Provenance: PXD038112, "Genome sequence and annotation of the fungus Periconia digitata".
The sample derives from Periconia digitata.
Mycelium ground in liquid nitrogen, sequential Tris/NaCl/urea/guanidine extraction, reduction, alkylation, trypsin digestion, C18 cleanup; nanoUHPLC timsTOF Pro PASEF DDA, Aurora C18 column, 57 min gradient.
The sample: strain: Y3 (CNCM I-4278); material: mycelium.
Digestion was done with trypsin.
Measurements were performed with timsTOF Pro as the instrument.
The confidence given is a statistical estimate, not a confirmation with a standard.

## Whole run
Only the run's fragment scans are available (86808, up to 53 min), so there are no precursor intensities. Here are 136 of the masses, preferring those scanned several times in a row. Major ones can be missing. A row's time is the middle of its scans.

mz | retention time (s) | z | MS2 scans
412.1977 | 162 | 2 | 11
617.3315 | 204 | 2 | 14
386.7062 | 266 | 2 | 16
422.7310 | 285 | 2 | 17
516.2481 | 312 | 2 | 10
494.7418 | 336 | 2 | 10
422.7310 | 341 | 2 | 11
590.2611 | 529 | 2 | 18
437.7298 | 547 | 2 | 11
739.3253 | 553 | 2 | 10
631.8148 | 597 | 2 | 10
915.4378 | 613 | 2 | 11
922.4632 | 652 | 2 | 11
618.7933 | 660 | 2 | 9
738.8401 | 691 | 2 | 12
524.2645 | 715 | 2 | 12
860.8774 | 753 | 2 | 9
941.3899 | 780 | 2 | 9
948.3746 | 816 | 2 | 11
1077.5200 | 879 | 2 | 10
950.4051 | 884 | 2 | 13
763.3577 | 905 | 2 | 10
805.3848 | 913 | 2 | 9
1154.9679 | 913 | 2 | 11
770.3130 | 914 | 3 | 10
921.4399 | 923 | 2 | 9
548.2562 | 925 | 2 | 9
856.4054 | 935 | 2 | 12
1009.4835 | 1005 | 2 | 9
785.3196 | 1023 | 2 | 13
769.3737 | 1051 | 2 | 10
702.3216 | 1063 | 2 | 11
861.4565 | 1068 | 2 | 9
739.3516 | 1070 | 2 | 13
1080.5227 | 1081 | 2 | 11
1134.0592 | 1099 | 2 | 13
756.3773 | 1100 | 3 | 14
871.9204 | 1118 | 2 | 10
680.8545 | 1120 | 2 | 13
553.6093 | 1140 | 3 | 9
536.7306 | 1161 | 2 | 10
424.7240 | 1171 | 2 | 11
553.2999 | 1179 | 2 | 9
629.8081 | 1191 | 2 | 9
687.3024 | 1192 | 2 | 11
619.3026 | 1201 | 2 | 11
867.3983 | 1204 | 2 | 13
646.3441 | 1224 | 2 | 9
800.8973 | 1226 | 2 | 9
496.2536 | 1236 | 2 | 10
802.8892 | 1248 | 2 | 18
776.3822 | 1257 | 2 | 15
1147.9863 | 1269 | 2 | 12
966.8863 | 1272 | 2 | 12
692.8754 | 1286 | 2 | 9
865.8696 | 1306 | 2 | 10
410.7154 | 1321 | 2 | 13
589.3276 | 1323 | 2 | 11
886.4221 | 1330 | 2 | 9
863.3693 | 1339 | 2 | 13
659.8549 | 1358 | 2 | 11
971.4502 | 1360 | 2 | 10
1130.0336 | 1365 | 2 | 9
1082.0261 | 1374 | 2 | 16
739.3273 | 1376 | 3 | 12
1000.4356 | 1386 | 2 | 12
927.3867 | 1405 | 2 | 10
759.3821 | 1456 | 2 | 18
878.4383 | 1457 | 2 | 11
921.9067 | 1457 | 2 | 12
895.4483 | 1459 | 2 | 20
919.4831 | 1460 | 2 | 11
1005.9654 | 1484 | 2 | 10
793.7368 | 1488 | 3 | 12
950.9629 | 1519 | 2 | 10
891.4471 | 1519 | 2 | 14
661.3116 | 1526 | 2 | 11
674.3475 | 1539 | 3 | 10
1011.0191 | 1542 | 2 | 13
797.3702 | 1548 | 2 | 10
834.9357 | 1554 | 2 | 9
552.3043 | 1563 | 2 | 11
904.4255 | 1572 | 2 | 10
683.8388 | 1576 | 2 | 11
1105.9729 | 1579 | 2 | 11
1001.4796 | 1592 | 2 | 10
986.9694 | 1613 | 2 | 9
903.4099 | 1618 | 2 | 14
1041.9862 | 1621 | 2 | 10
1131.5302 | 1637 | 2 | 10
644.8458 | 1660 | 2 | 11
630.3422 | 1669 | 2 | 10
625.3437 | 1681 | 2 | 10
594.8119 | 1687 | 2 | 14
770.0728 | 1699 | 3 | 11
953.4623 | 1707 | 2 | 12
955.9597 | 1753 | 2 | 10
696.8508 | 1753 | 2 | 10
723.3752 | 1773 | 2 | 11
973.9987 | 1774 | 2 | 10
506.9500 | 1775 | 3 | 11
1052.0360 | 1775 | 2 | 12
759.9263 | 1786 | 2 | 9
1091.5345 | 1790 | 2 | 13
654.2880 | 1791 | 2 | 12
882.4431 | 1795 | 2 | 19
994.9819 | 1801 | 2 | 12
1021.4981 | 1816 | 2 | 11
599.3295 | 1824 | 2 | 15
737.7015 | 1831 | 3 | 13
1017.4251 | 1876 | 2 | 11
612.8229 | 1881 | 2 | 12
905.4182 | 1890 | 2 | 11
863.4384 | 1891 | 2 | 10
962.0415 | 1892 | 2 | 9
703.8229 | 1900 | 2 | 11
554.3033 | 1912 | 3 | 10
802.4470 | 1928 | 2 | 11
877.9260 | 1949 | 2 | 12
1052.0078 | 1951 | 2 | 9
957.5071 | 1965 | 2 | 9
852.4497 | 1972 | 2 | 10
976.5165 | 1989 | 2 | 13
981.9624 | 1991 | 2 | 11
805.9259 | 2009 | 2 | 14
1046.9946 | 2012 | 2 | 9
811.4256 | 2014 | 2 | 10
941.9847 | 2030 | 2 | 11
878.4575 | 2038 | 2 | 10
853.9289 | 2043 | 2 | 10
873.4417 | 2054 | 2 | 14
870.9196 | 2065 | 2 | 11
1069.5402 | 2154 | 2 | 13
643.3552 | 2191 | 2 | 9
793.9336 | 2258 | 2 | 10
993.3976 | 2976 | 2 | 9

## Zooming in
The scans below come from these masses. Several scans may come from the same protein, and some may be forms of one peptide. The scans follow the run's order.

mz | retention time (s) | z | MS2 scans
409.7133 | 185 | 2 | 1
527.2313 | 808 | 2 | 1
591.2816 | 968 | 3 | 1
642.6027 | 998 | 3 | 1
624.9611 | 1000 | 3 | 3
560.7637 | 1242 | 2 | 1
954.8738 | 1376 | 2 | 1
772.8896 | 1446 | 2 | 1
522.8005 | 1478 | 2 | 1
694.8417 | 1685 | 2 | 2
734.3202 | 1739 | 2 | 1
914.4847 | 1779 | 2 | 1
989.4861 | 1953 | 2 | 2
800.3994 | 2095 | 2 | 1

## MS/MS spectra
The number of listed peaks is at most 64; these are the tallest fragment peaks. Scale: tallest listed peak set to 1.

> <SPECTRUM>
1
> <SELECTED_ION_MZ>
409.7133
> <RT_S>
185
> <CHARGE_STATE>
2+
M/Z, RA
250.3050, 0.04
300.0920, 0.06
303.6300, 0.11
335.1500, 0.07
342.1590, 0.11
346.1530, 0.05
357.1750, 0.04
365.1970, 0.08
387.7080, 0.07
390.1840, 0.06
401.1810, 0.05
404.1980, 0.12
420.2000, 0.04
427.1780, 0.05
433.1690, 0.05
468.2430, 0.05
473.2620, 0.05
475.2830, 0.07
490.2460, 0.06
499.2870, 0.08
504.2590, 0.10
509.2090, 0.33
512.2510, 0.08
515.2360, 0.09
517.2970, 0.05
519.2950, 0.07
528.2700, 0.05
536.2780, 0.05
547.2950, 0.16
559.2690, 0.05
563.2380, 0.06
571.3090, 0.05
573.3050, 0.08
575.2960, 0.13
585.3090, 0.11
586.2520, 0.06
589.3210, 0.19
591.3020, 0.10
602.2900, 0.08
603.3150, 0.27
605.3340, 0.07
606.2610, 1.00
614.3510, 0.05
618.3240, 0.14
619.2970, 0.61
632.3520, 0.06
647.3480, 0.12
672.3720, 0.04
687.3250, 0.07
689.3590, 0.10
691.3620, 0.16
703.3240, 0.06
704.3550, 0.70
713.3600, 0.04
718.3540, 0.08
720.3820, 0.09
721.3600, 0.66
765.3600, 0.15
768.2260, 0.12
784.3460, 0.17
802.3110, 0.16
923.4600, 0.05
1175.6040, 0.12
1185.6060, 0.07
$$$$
Putative peptide: VLPSSC[Carbamidomethyl]R
Estimated confidence: 0.50
Protein: 60S ribosomal protein L8 (PDIGIT_LOCUS9467, A0A9W4UIK9), if the peptide is right
Explained peaks: 606.2610 is y5+, 509.2090 is y4+, 335.1500 is y2+

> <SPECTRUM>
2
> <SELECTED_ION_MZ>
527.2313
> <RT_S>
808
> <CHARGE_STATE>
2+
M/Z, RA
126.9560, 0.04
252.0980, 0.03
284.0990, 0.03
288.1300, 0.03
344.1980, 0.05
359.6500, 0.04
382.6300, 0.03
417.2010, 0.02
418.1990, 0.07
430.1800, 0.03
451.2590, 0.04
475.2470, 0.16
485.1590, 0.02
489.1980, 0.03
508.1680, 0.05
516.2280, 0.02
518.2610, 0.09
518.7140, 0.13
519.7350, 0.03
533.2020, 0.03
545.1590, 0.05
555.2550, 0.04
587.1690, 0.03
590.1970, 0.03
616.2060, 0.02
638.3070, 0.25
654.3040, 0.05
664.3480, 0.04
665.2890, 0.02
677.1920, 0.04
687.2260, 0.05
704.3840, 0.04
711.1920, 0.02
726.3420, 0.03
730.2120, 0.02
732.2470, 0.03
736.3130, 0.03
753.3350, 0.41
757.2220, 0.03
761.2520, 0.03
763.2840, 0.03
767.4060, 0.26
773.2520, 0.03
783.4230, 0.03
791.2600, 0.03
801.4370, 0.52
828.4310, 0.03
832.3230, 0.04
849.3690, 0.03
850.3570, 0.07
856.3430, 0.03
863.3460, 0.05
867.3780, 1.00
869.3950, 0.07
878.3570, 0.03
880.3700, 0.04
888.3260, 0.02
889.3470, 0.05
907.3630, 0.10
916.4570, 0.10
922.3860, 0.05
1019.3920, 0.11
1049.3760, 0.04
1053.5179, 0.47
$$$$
Putative peptide: WNDYDNVK
Estimated confidence: 0.99
Protein: Protein CASP (PDIGIT_LOCUS9597, A0A9W4UIB9)
Explained peaks: 867.3780 is y7+, 753.3350 is y6+, 638.3070 is y5+, 475.2470 is y4+, 518.7140 is precursor-NH3++, 850.3570 is y7-NH3+, 889.3470 is b7-H2O+, 849.3690 is y7-H2O+, 284.0990 is b2-NH3+, 791.2600 is b6-NH3+, 736.3130 is y6-NH3+

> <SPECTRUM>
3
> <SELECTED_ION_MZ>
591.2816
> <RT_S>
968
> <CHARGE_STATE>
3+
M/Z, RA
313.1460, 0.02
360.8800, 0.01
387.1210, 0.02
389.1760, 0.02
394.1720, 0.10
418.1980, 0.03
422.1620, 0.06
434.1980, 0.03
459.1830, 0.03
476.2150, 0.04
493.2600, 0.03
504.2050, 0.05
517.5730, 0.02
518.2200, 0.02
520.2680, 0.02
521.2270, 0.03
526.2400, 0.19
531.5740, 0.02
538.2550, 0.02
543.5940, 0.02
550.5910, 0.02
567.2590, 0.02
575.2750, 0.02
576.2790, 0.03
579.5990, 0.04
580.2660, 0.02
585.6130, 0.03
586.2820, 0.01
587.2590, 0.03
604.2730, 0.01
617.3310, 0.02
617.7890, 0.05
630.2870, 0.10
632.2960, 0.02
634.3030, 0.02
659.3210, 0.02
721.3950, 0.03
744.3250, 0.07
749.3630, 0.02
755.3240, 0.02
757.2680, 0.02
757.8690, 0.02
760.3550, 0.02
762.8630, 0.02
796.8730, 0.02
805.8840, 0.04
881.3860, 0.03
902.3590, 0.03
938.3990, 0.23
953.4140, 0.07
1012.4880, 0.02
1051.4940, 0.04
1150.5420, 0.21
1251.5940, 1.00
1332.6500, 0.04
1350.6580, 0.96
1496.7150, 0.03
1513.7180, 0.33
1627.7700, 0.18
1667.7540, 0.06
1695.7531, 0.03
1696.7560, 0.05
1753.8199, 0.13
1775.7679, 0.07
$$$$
Putative peptide: SGNYVTVIGHNPDENR
Estimated confidence: 0.99
Protein: 60S ribosomal protein L8 (PDIGIT_LOCUS9467, A0A9W4UIK9)
Explained peaks: 1251.5940 is y11+, 1350.6580 is y12+, 1513.7180 is y13+, 938.3990 is y8+, 1150.5420 is y10+, 526.2400 is y9++, 1627.7700 is y14+, 630.2870 is y5+, 744.3250 is y6+, 1667.7540 is y15-NH3+, 422.1620 is b4+, 504.2050 is b5-NH3+, 617.7890 is y11-NH3++, 1332.6500 is y12-H2O+, 1051.4940 is y9+, 805.8840 is y14-NH3++, 418.1980 is y3+, 1496.7150 is y13-NH3+, 521.2270 is b5+, 881.3860 is y7+, 434.1980 is internal-GNYV, 585.6130 is precursor-NH3+++, 567.2590 is y10-NH3++, 604.2730 is b6-H2O+

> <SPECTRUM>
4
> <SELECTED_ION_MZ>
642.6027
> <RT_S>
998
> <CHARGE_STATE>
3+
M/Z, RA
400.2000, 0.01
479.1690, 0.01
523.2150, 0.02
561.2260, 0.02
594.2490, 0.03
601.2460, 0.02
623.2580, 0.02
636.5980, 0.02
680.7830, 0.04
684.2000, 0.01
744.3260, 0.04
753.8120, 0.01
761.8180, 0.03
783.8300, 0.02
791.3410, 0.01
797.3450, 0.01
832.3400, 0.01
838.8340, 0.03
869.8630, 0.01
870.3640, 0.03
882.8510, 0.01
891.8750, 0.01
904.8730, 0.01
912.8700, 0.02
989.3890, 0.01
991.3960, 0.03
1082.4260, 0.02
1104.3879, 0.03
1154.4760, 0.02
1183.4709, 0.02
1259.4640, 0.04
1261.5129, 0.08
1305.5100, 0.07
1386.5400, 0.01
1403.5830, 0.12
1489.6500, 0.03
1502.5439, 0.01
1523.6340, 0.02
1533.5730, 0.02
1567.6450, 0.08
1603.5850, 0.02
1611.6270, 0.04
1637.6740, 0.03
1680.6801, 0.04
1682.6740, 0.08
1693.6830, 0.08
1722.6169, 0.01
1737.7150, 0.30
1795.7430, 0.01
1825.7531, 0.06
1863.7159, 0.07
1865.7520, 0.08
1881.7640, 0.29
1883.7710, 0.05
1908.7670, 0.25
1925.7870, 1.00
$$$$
Putative peptide: TSGNYVTVIGHNPDENR + an iron(III) ion in place of three protons (+52.911 Da) (site open)
Estimated confidence: 0.40
Protein: 60S ribosomal protein L8 (PDIGIT_LOCUS9467, A0A9W4UIK9), if the peptide is right
Explained peaks: 1925.7870 is precursor+, 1737.7150 is y15+, 1403.5830 is y12+, 1680.6801 is y14+, 1104.3879 is y9+, 783.8300 is y13++, 912.8700 is y16++, 636.5980 is precursor-H2O+++, 523.2150 is b5+, 400.2000 is y3-H2O+, 832.3400 is y14-NH3++, 1386.5400 is y12-NH3+

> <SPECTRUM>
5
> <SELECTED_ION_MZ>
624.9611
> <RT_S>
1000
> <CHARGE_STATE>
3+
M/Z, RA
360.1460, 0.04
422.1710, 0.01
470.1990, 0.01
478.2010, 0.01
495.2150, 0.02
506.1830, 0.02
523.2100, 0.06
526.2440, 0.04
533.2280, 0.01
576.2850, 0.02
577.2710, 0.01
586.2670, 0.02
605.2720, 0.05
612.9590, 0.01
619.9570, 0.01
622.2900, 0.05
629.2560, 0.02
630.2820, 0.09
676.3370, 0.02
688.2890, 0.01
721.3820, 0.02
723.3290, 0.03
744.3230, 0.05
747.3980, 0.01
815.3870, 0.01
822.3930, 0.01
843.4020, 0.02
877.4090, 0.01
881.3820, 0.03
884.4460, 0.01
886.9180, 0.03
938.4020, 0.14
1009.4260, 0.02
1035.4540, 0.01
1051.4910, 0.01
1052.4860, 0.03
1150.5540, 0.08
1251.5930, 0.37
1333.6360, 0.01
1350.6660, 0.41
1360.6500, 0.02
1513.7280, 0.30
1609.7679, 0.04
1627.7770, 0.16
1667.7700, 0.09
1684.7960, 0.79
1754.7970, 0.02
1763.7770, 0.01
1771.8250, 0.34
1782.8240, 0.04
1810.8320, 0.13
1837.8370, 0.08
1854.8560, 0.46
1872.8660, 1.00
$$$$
Compared with scan 3, this peptide measures about 101.04 Da heavier. Recurring here: that scan's y8+, y9+, y9++, y10+, y11+, y12+, y13+ and y14+. Shifted by that mass: that scan's b4+ to 523.2100 (b5+ here).
Putative peptide: TSGNYVTVIGHNPDENR
Estimated confidence: 0.99
Protein: 60S ribosomal protein L8 (PDIGIT_LOCUS9467, A0A9W4UIK9)
Explained peaks: 1872.8660 is precursor+, 1684.7960 is y15+, 1350.6660 is y12+, 1251.5930 is y11+, 1771.8250 is y16+, 1513.7280 is y13+, 1627.7770 is y14+, 938.4020 is y8+, 630.2820 is y5+, 1667.7700 is y15-NH3+, 1150.5540 is y10+, 523.2100 is b5+, 744.3230 is y6+, 526.2440 is y9++, 1609.7679 is y14-H2O+, 360.1460 is b4+, 881.3820 is y7+, 723.3290 is b7+, 495.2150 is a5+, 1754.7970 is y16-NH3+, 506.1830 is b5-NH3+, 1051.4910 is y9+, 533.2280 is y4+, 1333.6360 is y12-NH3+, 877.4090 is y16-H2O++, 822.3930 is b8+

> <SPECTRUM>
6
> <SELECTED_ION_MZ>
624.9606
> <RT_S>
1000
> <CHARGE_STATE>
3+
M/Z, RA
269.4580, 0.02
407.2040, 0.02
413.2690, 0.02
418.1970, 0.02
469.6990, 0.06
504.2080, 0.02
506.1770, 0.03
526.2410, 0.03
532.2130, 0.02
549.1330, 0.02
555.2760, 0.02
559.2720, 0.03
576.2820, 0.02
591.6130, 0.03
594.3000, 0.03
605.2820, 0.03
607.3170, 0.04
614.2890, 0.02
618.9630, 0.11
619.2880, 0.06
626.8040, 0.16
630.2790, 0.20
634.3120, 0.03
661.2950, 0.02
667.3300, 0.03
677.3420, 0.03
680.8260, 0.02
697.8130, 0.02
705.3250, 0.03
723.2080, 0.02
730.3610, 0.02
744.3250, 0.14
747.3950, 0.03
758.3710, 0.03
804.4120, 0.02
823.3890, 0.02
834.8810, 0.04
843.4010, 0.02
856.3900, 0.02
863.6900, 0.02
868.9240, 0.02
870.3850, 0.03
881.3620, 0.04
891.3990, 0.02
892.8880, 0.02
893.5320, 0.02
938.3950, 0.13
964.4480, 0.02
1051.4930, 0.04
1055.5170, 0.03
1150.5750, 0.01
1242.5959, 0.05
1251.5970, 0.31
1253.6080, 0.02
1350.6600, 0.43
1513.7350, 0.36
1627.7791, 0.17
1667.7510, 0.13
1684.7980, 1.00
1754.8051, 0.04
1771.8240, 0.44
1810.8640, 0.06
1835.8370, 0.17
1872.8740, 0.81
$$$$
The same precursor as scan 5 and at about the same time. Recurring here: scan 5's y9++, y10+, y11+, y12+, y13+, y14+, y15+ and y16+.
Putative peptide: TSGNYVTVIGHNPDENR
Estimated confidence: 0.99
Protein: 60S ribosomal protein L8 (PDIGIT_LOCUS9467, A0A9W4UIK9)
Explained peaks: 1684.7980 is y15+, 1872.8740 is precursor+, 1771.8240 is y16+, 1350.6600 is y12+, 1513.7350 is y13+, 1251.5970 is y11+, 630.2790 is y5+, 1627.7791 is y14+, 744.3250 is y6+, 1667.7510 is y15-NH3+, 938.3950 is y8+, 618.9630 is precursor-H2O+++, 619.2880 is precursor-NH3+++, 469.6990 is y8++, 1754.8051 is y16-NH3+, 1051.4930 is y9+, 881.3620 is y7+, 705.3250 is b7-H2O+, 667.3300 is y12-NH3++, 506.1770 is b5-NH3+, 526.2410 is y9++, 418.1970 is y3+, 1150.5750 is y10+

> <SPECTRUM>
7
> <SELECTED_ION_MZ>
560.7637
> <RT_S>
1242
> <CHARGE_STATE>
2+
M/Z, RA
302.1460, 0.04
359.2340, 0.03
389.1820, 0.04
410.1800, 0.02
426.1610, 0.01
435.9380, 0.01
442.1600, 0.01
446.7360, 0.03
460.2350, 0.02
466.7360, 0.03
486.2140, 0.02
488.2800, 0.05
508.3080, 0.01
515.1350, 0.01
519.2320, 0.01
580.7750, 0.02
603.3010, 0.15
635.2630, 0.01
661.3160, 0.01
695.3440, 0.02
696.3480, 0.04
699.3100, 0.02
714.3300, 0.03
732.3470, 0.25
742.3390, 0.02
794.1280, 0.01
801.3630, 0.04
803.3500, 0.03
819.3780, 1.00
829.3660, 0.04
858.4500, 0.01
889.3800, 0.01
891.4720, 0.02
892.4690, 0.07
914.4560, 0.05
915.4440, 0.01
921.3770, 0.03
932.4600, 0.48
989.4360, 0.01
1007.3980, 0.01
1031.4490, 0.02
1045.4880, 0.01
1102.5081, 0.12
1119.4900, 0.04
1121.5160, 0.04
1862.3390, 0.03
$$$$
Putative peptide: GMLSEDEIAR
Estimated confidence: 0.99
Protein: Mediator of RNA polymerase II transcription subunit 8 (MED8, A0A9W4XMB7)
Explained peaks: 819.3780 is y7+, 932.4600 is y8+, 732.3470 is y6+, 603.3010 is y5+, 488.2800 is y4+, 914.4560 is y8-H2O+, 801.3630 is y7-H2O+, 389.1820 is b4+, 466.7360 is y8++, 359.2340 is y3+, 714.3300 is y6-H2O+, 1045.4880 is y9-H2O+, 915.4440 is y8-NH3+

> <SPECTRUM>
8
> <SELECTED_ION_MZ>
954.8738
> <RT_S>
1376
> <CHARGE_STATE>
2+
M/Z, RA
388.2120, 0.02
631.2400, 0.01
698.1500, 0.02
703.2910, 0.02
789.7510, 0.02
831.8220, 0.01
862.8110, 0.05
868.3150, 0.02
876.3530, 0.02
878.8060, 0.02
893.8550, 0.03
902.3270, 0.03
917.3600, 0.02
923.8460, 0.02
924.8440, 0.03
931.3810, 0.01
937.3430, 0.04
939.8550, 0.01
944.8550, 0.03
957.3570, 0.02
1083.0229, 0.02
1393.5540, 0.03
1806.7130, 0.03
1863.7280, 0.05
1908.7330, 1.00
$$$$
Putative peptide: no confident match

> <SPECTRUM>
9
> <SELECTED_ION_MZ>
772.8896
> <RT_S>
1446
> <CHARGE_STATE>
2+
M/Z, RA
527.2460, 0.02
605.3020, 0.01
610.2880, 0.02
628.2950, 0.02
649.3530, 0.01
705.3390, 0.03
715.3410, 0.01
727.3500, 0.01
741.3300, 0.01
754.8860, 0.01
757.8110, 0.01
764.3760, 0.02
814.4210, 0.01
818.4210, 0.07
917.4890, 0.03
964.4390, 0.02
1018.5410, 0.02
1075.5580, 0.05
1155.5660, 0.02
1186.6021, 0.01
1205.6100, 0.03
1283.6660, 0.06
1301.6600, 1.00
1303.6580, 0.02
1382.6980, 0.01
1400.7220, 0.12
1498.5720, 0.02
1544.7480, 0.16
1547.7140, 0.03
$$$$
Putative peptide: GSVPEGTVLTNVEDK
Estimated confidence: 0.99
Protein: 60S ribosomal protein L8 (PDIGIT_LOCUS9467, A0A9W4UIK9)
Explained peaks: 1301.6600 is y12+, 1400.7220 is y13+, 818.4210 is y7+, 1283.6660 is b13+, 1075.5580 is y10+, 917.4890 is y8+, 705.3390 is y6+, 1018.5410 is y9+, 610.2880 is b7-H2O+, 628.2950 is b7+, 527.2460 is b6+, 764.3760 is precursor-NH3++, 1186.6021 is y11-H2O+, 727.3500 is b8+, 1382.6980 is y13-H2O+

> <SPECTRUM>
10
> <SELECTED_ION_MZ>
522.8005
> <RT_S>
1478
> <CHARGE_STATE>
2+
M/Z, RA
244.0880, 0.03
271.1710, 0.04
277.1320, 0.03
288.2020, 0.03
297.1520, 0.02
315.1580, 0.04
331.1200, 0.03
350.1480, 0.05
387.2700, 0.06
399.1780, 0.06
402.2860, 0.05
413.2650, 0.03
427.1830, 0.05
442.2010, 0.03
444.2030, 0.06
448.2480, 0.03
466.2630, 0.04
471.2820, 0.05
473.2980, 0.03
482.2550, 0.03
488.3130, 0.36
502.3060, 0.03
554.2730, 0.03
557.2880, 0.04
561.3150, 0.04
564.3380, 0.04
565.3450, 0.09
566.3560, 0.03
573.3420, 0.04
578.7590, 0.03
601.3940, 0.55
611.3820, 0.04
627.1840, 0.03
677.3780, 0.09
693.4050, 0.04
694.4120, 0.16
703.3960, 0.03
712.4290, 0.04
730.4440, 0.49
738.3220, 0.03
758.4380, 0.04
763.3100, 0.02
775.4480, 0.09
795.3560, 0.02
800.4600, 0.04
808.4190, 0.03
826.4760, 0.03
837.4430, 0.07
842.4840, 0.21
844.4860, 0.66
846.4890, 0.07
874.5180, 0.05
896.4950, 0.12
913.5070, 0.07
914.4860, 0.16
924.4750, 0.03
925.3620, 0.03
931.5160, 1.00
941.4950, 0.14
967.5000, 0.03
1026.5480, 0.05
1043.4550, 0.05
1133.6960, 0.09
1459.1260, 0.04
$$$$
Putative peptide: LSNELTVLR
Estimated confidence: 0.99
Protein: Protein CASP (PDIGIT_LOCUS9597, A0A9W4UIB9)
Explained peaks: 931.5160 is y8+, 844.4860 is y7+, 601.3940 is y5+, 730.4440 is y6+, 488.3130 is y4+, 914.4860 is y8-NH3+, 913.5070 is y8-H2O+, 444.2030 is b4+, 387.2700 is y3+, 427.1830 is b4-NH3+, 557.2880 is b5+, 712.4290 is y6-H2O+, 466.2630 is y8++, 826.4760 is y7-H2O+, 288.2020 is y2+, 297.1520 is b3-H2O+

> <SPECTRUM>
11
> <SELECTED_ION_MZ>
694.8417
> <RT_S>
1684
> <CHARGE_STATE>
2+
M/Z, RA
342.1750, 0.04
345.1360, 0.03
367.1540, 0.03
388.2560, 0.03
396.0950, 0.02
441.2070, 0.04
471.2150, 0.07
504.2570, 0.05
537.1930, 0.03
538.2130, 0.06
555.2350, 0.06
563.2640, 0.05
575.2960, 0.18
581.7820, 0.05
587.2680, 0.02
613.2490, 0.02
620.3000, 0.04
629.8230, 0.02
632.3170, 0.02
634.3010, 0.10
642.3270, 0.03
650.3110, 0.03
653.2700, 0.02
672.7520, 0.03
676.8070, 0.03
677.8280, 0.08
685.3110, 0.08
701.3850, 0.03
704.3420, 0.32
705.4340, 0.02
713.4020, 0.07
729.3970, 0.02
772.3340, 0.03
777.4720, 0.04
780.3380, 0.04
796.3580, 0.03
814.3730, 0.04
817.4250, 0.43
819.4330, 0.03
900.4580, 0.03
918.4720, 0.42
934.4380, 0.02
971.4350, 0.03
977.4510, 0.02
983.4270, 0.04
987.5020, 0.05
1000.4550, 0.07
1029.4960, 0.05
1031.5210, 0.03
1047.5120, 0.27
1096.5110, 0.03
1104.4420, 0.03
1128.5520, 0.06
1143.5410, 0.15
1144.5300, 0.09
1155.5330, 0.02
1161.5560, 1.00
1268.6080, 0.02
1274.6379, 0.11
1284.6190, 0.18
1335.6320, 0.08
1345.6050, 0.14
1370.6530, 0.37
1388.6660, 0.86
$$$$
Putative peptide: NLNETLEADLEK
Estimated confidence: 0.99
Protein: Protein CASP (PDIGIT_LOCUS9597, A0A9W4UIB9)
Explained peaks: 1161.5560 is y10+, 817.4250 is y7+, 918.4720 is y8+, 704.3420 is y6+, 1047.5120 is y9+, 575.2960 is y5+, 1143.5410 is y10-H2O+, 1274.6379 is y11+, 1144.5300 is y10-NH3+, 471.2150 is b4+, 1000.4550 is b9+, 555.2350 is b5-NH3+, 1029.4960 is y9-H2O+, 983.4270 is b9-NH3+, 342.1750 is b3+, 1096.5110 is b10-NH3+, 345.1360 is internal-NET, 900.4580 is y8-H2O+

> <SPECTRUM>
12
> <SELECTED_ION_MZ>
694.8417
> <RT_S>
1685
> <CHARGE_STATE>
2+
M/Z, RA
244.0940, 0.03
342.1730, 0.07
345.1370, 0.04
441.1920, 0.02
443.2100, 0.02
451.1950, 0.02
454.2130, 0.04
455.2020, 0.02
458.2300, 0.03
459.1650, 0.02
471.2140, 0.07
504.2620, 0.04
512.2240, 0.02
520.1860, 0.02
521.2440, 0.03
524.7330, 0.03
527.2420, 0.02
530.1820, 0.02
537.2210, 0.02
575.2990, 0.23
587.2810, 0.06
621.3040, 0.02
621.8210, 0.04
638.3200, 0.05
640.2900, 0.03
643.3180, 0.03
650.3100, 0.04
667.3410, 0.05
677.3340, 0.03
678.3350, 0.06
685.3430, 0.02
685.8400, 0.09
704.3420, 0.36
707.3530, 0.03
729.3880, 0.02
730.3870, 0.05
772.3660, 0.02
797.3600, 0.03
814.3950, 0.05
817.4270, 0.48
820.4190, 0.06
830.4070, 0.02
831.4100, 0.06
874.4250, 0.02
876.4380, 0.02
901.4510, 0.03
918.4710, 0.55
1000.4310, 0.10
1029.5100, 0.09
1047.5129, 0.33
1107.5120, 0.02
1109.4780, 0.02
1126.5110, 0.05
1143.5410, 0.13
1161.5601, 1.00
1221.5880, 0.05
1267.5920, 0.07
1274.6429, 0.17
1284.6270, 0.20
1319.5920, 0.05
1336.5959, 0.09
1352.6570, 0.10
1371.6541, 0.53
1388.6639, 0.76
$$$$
Same precursor as scan 11 and at about the same time. The peaks in common include scan 11's b4+, y5+, y6+, y7+, y8+, y9+, y10+ and y11+.
Putative peptide: NLNETLEADLEK
Estimated confidence: 0.99
Protein: Protein CASP (PDIGIT_LOCUS9597, A0A9W4UIB9)
Explained peaks: 1161.5601 is y10+, 918.4710 is y8+, 817.4270 is y7+, 704.3420 is y6+, 1047.5129 is y9+, 575.2990 is y5+, 1274.6429 is y11+, 1143.5410 is y10-H2O+, 1000.4310 is b9+, 685.8400 is precursor-H2O++, 1029.5100 is y9-H2O+, 471.2140 is b4+, 342.1730 is b3+, 667.3410 is b6-H2O+, 814.3950 is b7+, 345.1370 is internal-NET, 504.2620 is y4+, 901.4510 is y8-NH3+, 797.3600 is b7-NH3+, 685.3430 is b6+

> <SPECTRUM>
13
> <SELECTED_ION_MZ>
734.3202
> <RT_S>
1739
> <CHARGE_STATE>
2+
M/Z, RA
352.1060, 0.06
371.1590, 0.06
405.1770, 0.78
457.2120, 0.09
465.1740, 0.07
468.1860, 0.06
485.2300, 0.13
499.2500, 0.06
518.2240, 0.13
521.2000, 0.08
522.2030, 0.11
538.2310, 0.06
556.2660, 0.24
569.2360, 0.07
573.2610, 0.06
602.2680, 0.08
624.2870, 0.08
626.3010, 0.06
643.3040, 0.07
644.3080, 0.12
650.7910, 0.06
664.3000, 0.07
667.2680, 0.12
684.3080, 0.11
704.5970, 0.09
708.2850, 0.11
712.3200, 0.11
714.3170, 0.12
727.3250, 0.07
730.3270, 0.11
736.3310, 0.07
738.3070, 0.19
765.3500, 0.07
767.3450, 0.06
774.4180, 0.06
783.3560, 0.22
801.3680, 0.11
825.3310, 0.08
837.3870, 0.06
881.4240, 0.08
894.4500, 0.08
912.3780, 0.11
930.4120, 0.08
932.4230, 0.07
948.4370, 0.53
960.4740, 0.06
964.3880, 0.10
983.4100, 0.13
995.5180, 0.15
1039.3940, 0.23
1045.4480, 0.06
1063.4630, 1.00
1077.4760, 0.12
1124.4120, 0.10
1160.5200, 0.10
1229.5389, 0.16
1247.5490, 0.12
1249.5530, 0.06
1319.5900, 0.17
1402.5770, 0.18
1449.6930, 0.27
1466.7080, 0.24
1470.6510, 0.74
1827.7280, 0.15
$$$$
Putative peptide: VQQEASSAFDPSAM
Estimated confidence: 0.99
Protein: Protein CASP (PDIGIT_LOCUS9597, A0A9W4UIB9)
Explained peaks: 1063.4630 is b10+, 405.1770 is y4+, 948.4370 is b9+, 556.2660 is b5+, 783.3560 is b8-H2O+, 738.3070 is y7+, 1229.5389 is b12-H2O+, 983.4100 is y10+, 485.2300 is b4+, 667.2680 is y6+, 1247.5490 is b12+, 912.3780 is y9+, 730.3270 is b7+, 712.3200 is b7-H2O+, 801.3680 is b8+, 1160.5200 is b11+, 930.4120 is b9-H2O+, 825.3310 is y8+, 643.3040 is b6+, 1045.4480 is b10-H2O+

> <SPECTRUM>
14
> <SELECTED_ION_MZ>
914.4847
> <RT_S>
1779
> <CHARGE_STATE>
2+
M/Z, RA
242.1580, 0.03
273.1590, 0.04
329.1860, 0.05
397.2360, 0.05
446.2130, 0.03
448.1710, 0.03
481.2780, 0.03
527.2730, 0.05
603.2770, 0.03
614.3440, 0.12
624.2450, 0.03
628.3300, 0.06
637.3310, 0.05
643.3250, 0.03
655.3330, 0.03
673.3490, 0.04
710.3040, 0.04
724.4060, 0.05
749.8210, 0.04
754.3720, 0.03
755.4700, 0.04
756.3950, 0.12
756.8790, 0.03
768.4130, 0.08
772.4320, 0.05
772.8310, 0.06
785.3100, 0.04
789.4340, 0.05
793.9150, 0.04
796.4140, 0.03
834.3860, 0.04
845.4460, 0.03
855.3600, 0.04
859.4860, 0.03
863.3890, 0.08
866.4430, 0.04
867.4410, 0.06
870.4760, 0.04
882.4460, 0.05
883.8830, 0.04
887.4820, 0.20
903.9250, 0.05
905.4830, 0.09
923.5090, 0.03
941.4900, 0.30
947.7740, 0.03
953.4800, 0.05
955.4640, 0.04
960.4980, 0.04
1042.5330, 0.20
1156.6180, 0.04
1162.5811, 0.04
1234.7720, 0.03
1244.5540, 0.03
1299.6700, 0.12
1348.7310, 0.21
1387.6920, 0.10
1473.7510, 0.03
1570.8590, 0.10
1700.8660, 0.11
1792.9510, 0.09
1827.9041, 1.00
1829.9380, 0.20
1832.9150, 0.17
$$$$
Putative peptide: GAILSSGSLTPTEPVDGVK
Estimated confidence: 0.90
Protein: Carboxylic ester hydrolase (PDIGIT_LOCUS2452, A0A9W4U542)
Explained peaks: 941.4900 is y9+, 1042.5330 is y10+, 887.4820 is b10+, 1299.6700 is y13+, 614.3440 is y6+, 905.4830 is precursor-H2O++, 768.4130 is b9-H2O+, 673.3490 is b8+, 793.9150 is y16++, 655.3330 is b8-H2O+, 1473.7510 is y15+, 859.4860 is a10+

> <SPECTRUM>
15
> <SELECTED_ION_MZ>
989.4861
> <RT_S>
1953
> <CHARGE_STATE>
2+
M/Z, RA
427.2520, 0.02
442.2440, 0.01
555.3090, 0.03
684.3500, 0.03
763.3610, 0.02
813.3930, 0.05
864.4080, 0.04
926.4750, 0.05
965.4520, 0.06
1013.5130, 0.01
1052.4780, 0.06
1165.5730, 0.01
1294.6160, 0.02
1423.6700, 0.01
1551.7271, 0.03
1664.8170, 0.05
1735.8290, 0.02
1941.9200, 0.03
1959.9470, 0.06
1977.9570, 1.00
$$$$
Putative peptide: LEALQEELSTTNMELEK
Estimated confidence: 0.99
Protein: Protein CASP (PDIGIT_LOCUS9597, A0A9W4UIB9)
Explained peaks: 1977.9570 is precursor+, 965.4520 is y8+, 1052.4780 is y9+, 1664.8170 is y14+, 926.4750 is b8+, 813.3930 is b7+, 864.4080 is y7+, 555.3090 is b5+, 684.3500 is b6+, 1551.7271 is y13+, 1735.8290 is y15+, 1294.6160 is y11+, 763.3610 is y6+, 427.2520 is b4+, 1165.5730 is y10+, 1013.5130 is b9+, 1423.6700 is y12+

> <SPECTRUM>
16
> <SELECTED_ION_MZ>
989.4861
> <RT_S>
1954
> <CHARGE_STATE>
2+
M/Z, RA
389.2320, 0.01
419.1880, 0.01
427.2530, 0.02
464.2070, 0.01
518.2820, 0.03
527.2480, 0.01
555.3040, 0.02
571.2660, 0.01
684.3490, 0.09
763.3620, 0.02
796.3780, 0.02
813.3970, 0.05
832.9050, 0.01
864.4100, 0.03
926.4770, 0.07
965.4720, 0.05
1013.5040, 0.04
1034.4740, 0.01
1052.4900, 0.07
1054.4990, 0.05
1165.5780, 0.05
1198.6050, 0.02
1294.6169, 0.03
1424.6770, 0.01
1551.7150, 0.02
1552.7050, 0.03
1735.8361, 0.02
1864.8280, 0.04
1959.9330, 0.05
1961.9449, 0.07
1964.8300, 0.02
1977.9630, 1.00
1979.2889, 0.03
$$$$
The same precursor as scan 15 and at about the same time. Shared peaks include that scan's y6+, y7+, y8+, y9+, y10+, y11+, y13+ and y15+.
Putative peptide: LEALQEELSTTNMELEK
Estimated confidence: 0.99
Protein: Protein CASP (PDIGIT_LOCUS9597, A0A9W4UIB9)
Explained peaks: 1977.9630 is precursor+, 684.3490 is b6+, 1052.4900 is y9+, 926.4770 is b8+, 965.4720 is y8+, 813.3970 is b7+, 1165.5780 is y10+, 1013.5040 is b9+, 1294.6169 is y11+, 1552.7050 is y13+ isotope, 518.2820 is y4+, 864.4100 is y7+, 555.3040 is b5+, 1735.8361 is y15+, 1551.7150 is y13+, 763.3620 is y6+, 427.2530 is b4+, 796.3780 is b7-NH3+, 389.2320 is y3+, 832.9050 is y14++, 1034.4740 is y9-H2O+

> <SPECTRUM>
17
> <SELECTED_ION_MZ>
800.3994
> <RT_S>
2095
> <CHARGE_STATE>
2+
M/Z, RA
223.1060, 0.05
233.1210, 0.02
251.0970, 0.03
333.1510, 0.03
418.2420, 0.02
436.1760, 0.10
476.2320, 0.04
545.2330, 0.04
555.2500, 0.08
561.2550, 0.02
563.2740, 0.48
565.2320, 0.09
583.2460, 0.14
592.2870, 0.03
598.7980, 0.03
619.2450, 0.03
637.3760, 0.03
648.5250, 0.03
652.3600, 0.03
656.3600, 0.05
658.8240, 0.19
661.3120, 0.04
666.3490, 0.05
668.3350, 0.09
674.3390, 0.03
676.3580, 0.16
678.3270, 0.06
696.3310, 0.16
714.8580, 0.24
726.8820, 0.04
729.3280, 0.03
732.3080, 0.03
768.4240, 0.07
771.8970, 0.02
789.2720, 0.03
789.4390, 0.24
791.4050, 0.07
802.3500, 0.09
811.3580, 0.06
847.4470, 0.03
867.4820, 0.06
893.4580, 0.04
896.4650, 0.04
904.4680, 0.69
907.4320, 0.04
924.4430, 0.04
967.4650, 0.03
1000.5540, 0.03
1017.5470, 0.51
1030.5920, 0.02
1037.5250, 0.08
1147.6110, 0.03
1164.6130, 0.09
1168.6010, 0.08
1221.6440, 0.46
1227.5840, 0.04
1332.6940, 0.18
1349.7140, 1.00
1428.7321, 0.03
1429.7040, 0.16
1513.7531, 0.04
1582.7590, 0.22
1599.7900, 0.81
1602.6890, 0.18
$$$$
Putative peptide: SYQGFIDLISNQSK
Estimated confidence: 0.99
Protein: Protein CASP (PDIGIT_LOCUS9597, A0A9W4UIB9)
Explained peaks: 1349.7140 is y12+, 1599.7900 is precursor+, 904.4680 is y8+, 1017.5470 is y9+, 563.2740 is y5+, 1221.6440 is y11+, 789.4390 is y7+, 676.3580 is y6+, 696.3310 is b6+, 583.2460 is b5+, 436.1760 is b4+, 668.3350 is a6+, 565.2320 is b5-H2O+, 1164.6130 is y10+, 555.2500 is a5+, 1037.5250 is b9+, 791.4050 is precursor-H2O++, 678.3270 is b6-H2O+, 811.3580 is b7+, 223.1060 is a2+, 666.3490 is y12-H2O++, 924.4430 is b8+, 1147.6110 is y10-NH3+, 251.0970 is b2+, 333.1510 is internal-QGF

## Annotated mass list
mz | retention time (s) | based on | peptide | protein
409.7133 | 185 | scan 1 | VLPSSC[Carbamidomethyl]R (only a guess) | 60S ribosomal protein L8 (A0A9W4UIK9), if the peptide is right
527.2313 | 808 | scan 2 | WNDYDNVK | Protein CASP (A0A9W4UIB9)
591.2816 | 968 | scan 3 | SGNYVTVIGHNPDENR | 60S ribosomal protein L8 (A0A9W4UIK9)
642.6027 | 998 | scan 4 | TSGNYVTVIGHNPDENR with an iron(III) ion in place of three protons (+52.911 Da); the site is not settled (only a guess) | 60S ribosomal protein L8 (A0A9W4UIK9), if the peptide is right
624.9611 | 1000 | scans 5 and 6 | TSGNYVTVIGHNPDENR | 60S ribosomal protein L8 (A0A9W4UIK9)
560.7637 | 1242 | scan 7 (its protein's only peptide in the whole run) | GMLSEDEIAR | MED8 (rests on one peptide)
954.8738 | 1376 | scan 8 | not assigned | -
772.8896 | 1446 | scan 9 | GSVPEGTVLTNVEDK | 60S ribosomal protein L8 (A0A9W4UIK9)
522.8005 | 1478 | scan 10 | LSNELTVLR | Protein CASP (A0A9W4UIB9)
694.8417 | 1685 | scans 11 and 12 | NLNETLEADLEK | Protein CASP (A0A9W4UIB9)
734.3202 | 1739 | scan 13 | VQQEASSAFDPSAM | Protein CASP (A0A9W4UIB9)
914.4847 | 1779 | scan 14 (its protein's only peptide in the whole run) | GAILSSGSLTPTEPVDGVK | Carboxylic ester hydrolase (A0A9W4U542) (rests on one peptide)
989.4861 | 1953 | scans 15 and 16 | LEALQEELSTTNMELEK | Protein CASP (A0A9W4UIB9)
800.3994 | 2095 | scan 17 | SYQGFIDLISNQSK | Protein CASP (A0A9W4UIB9)

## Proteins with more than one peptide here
- Scans 2, 10, 11, 12, 13, 15, 16 and 17: 6 peptides of Protein CASP (PDIGIT_LOCUS9597, A0A9W4UIB9). These scans cover residues 128-141, 396-403, 453-461, 471-487 and 490-515 of its 761 residues.
- Scans 3, 5, 6 and 9: 3 peptides of 60S ribosomal protein L8 (PDIGIT_LOCUS9467, A0A9W4UIK9). These scans cover residues 105-119 and 129-145 of its 254 residues. Scans 1 and 4 may belong here too.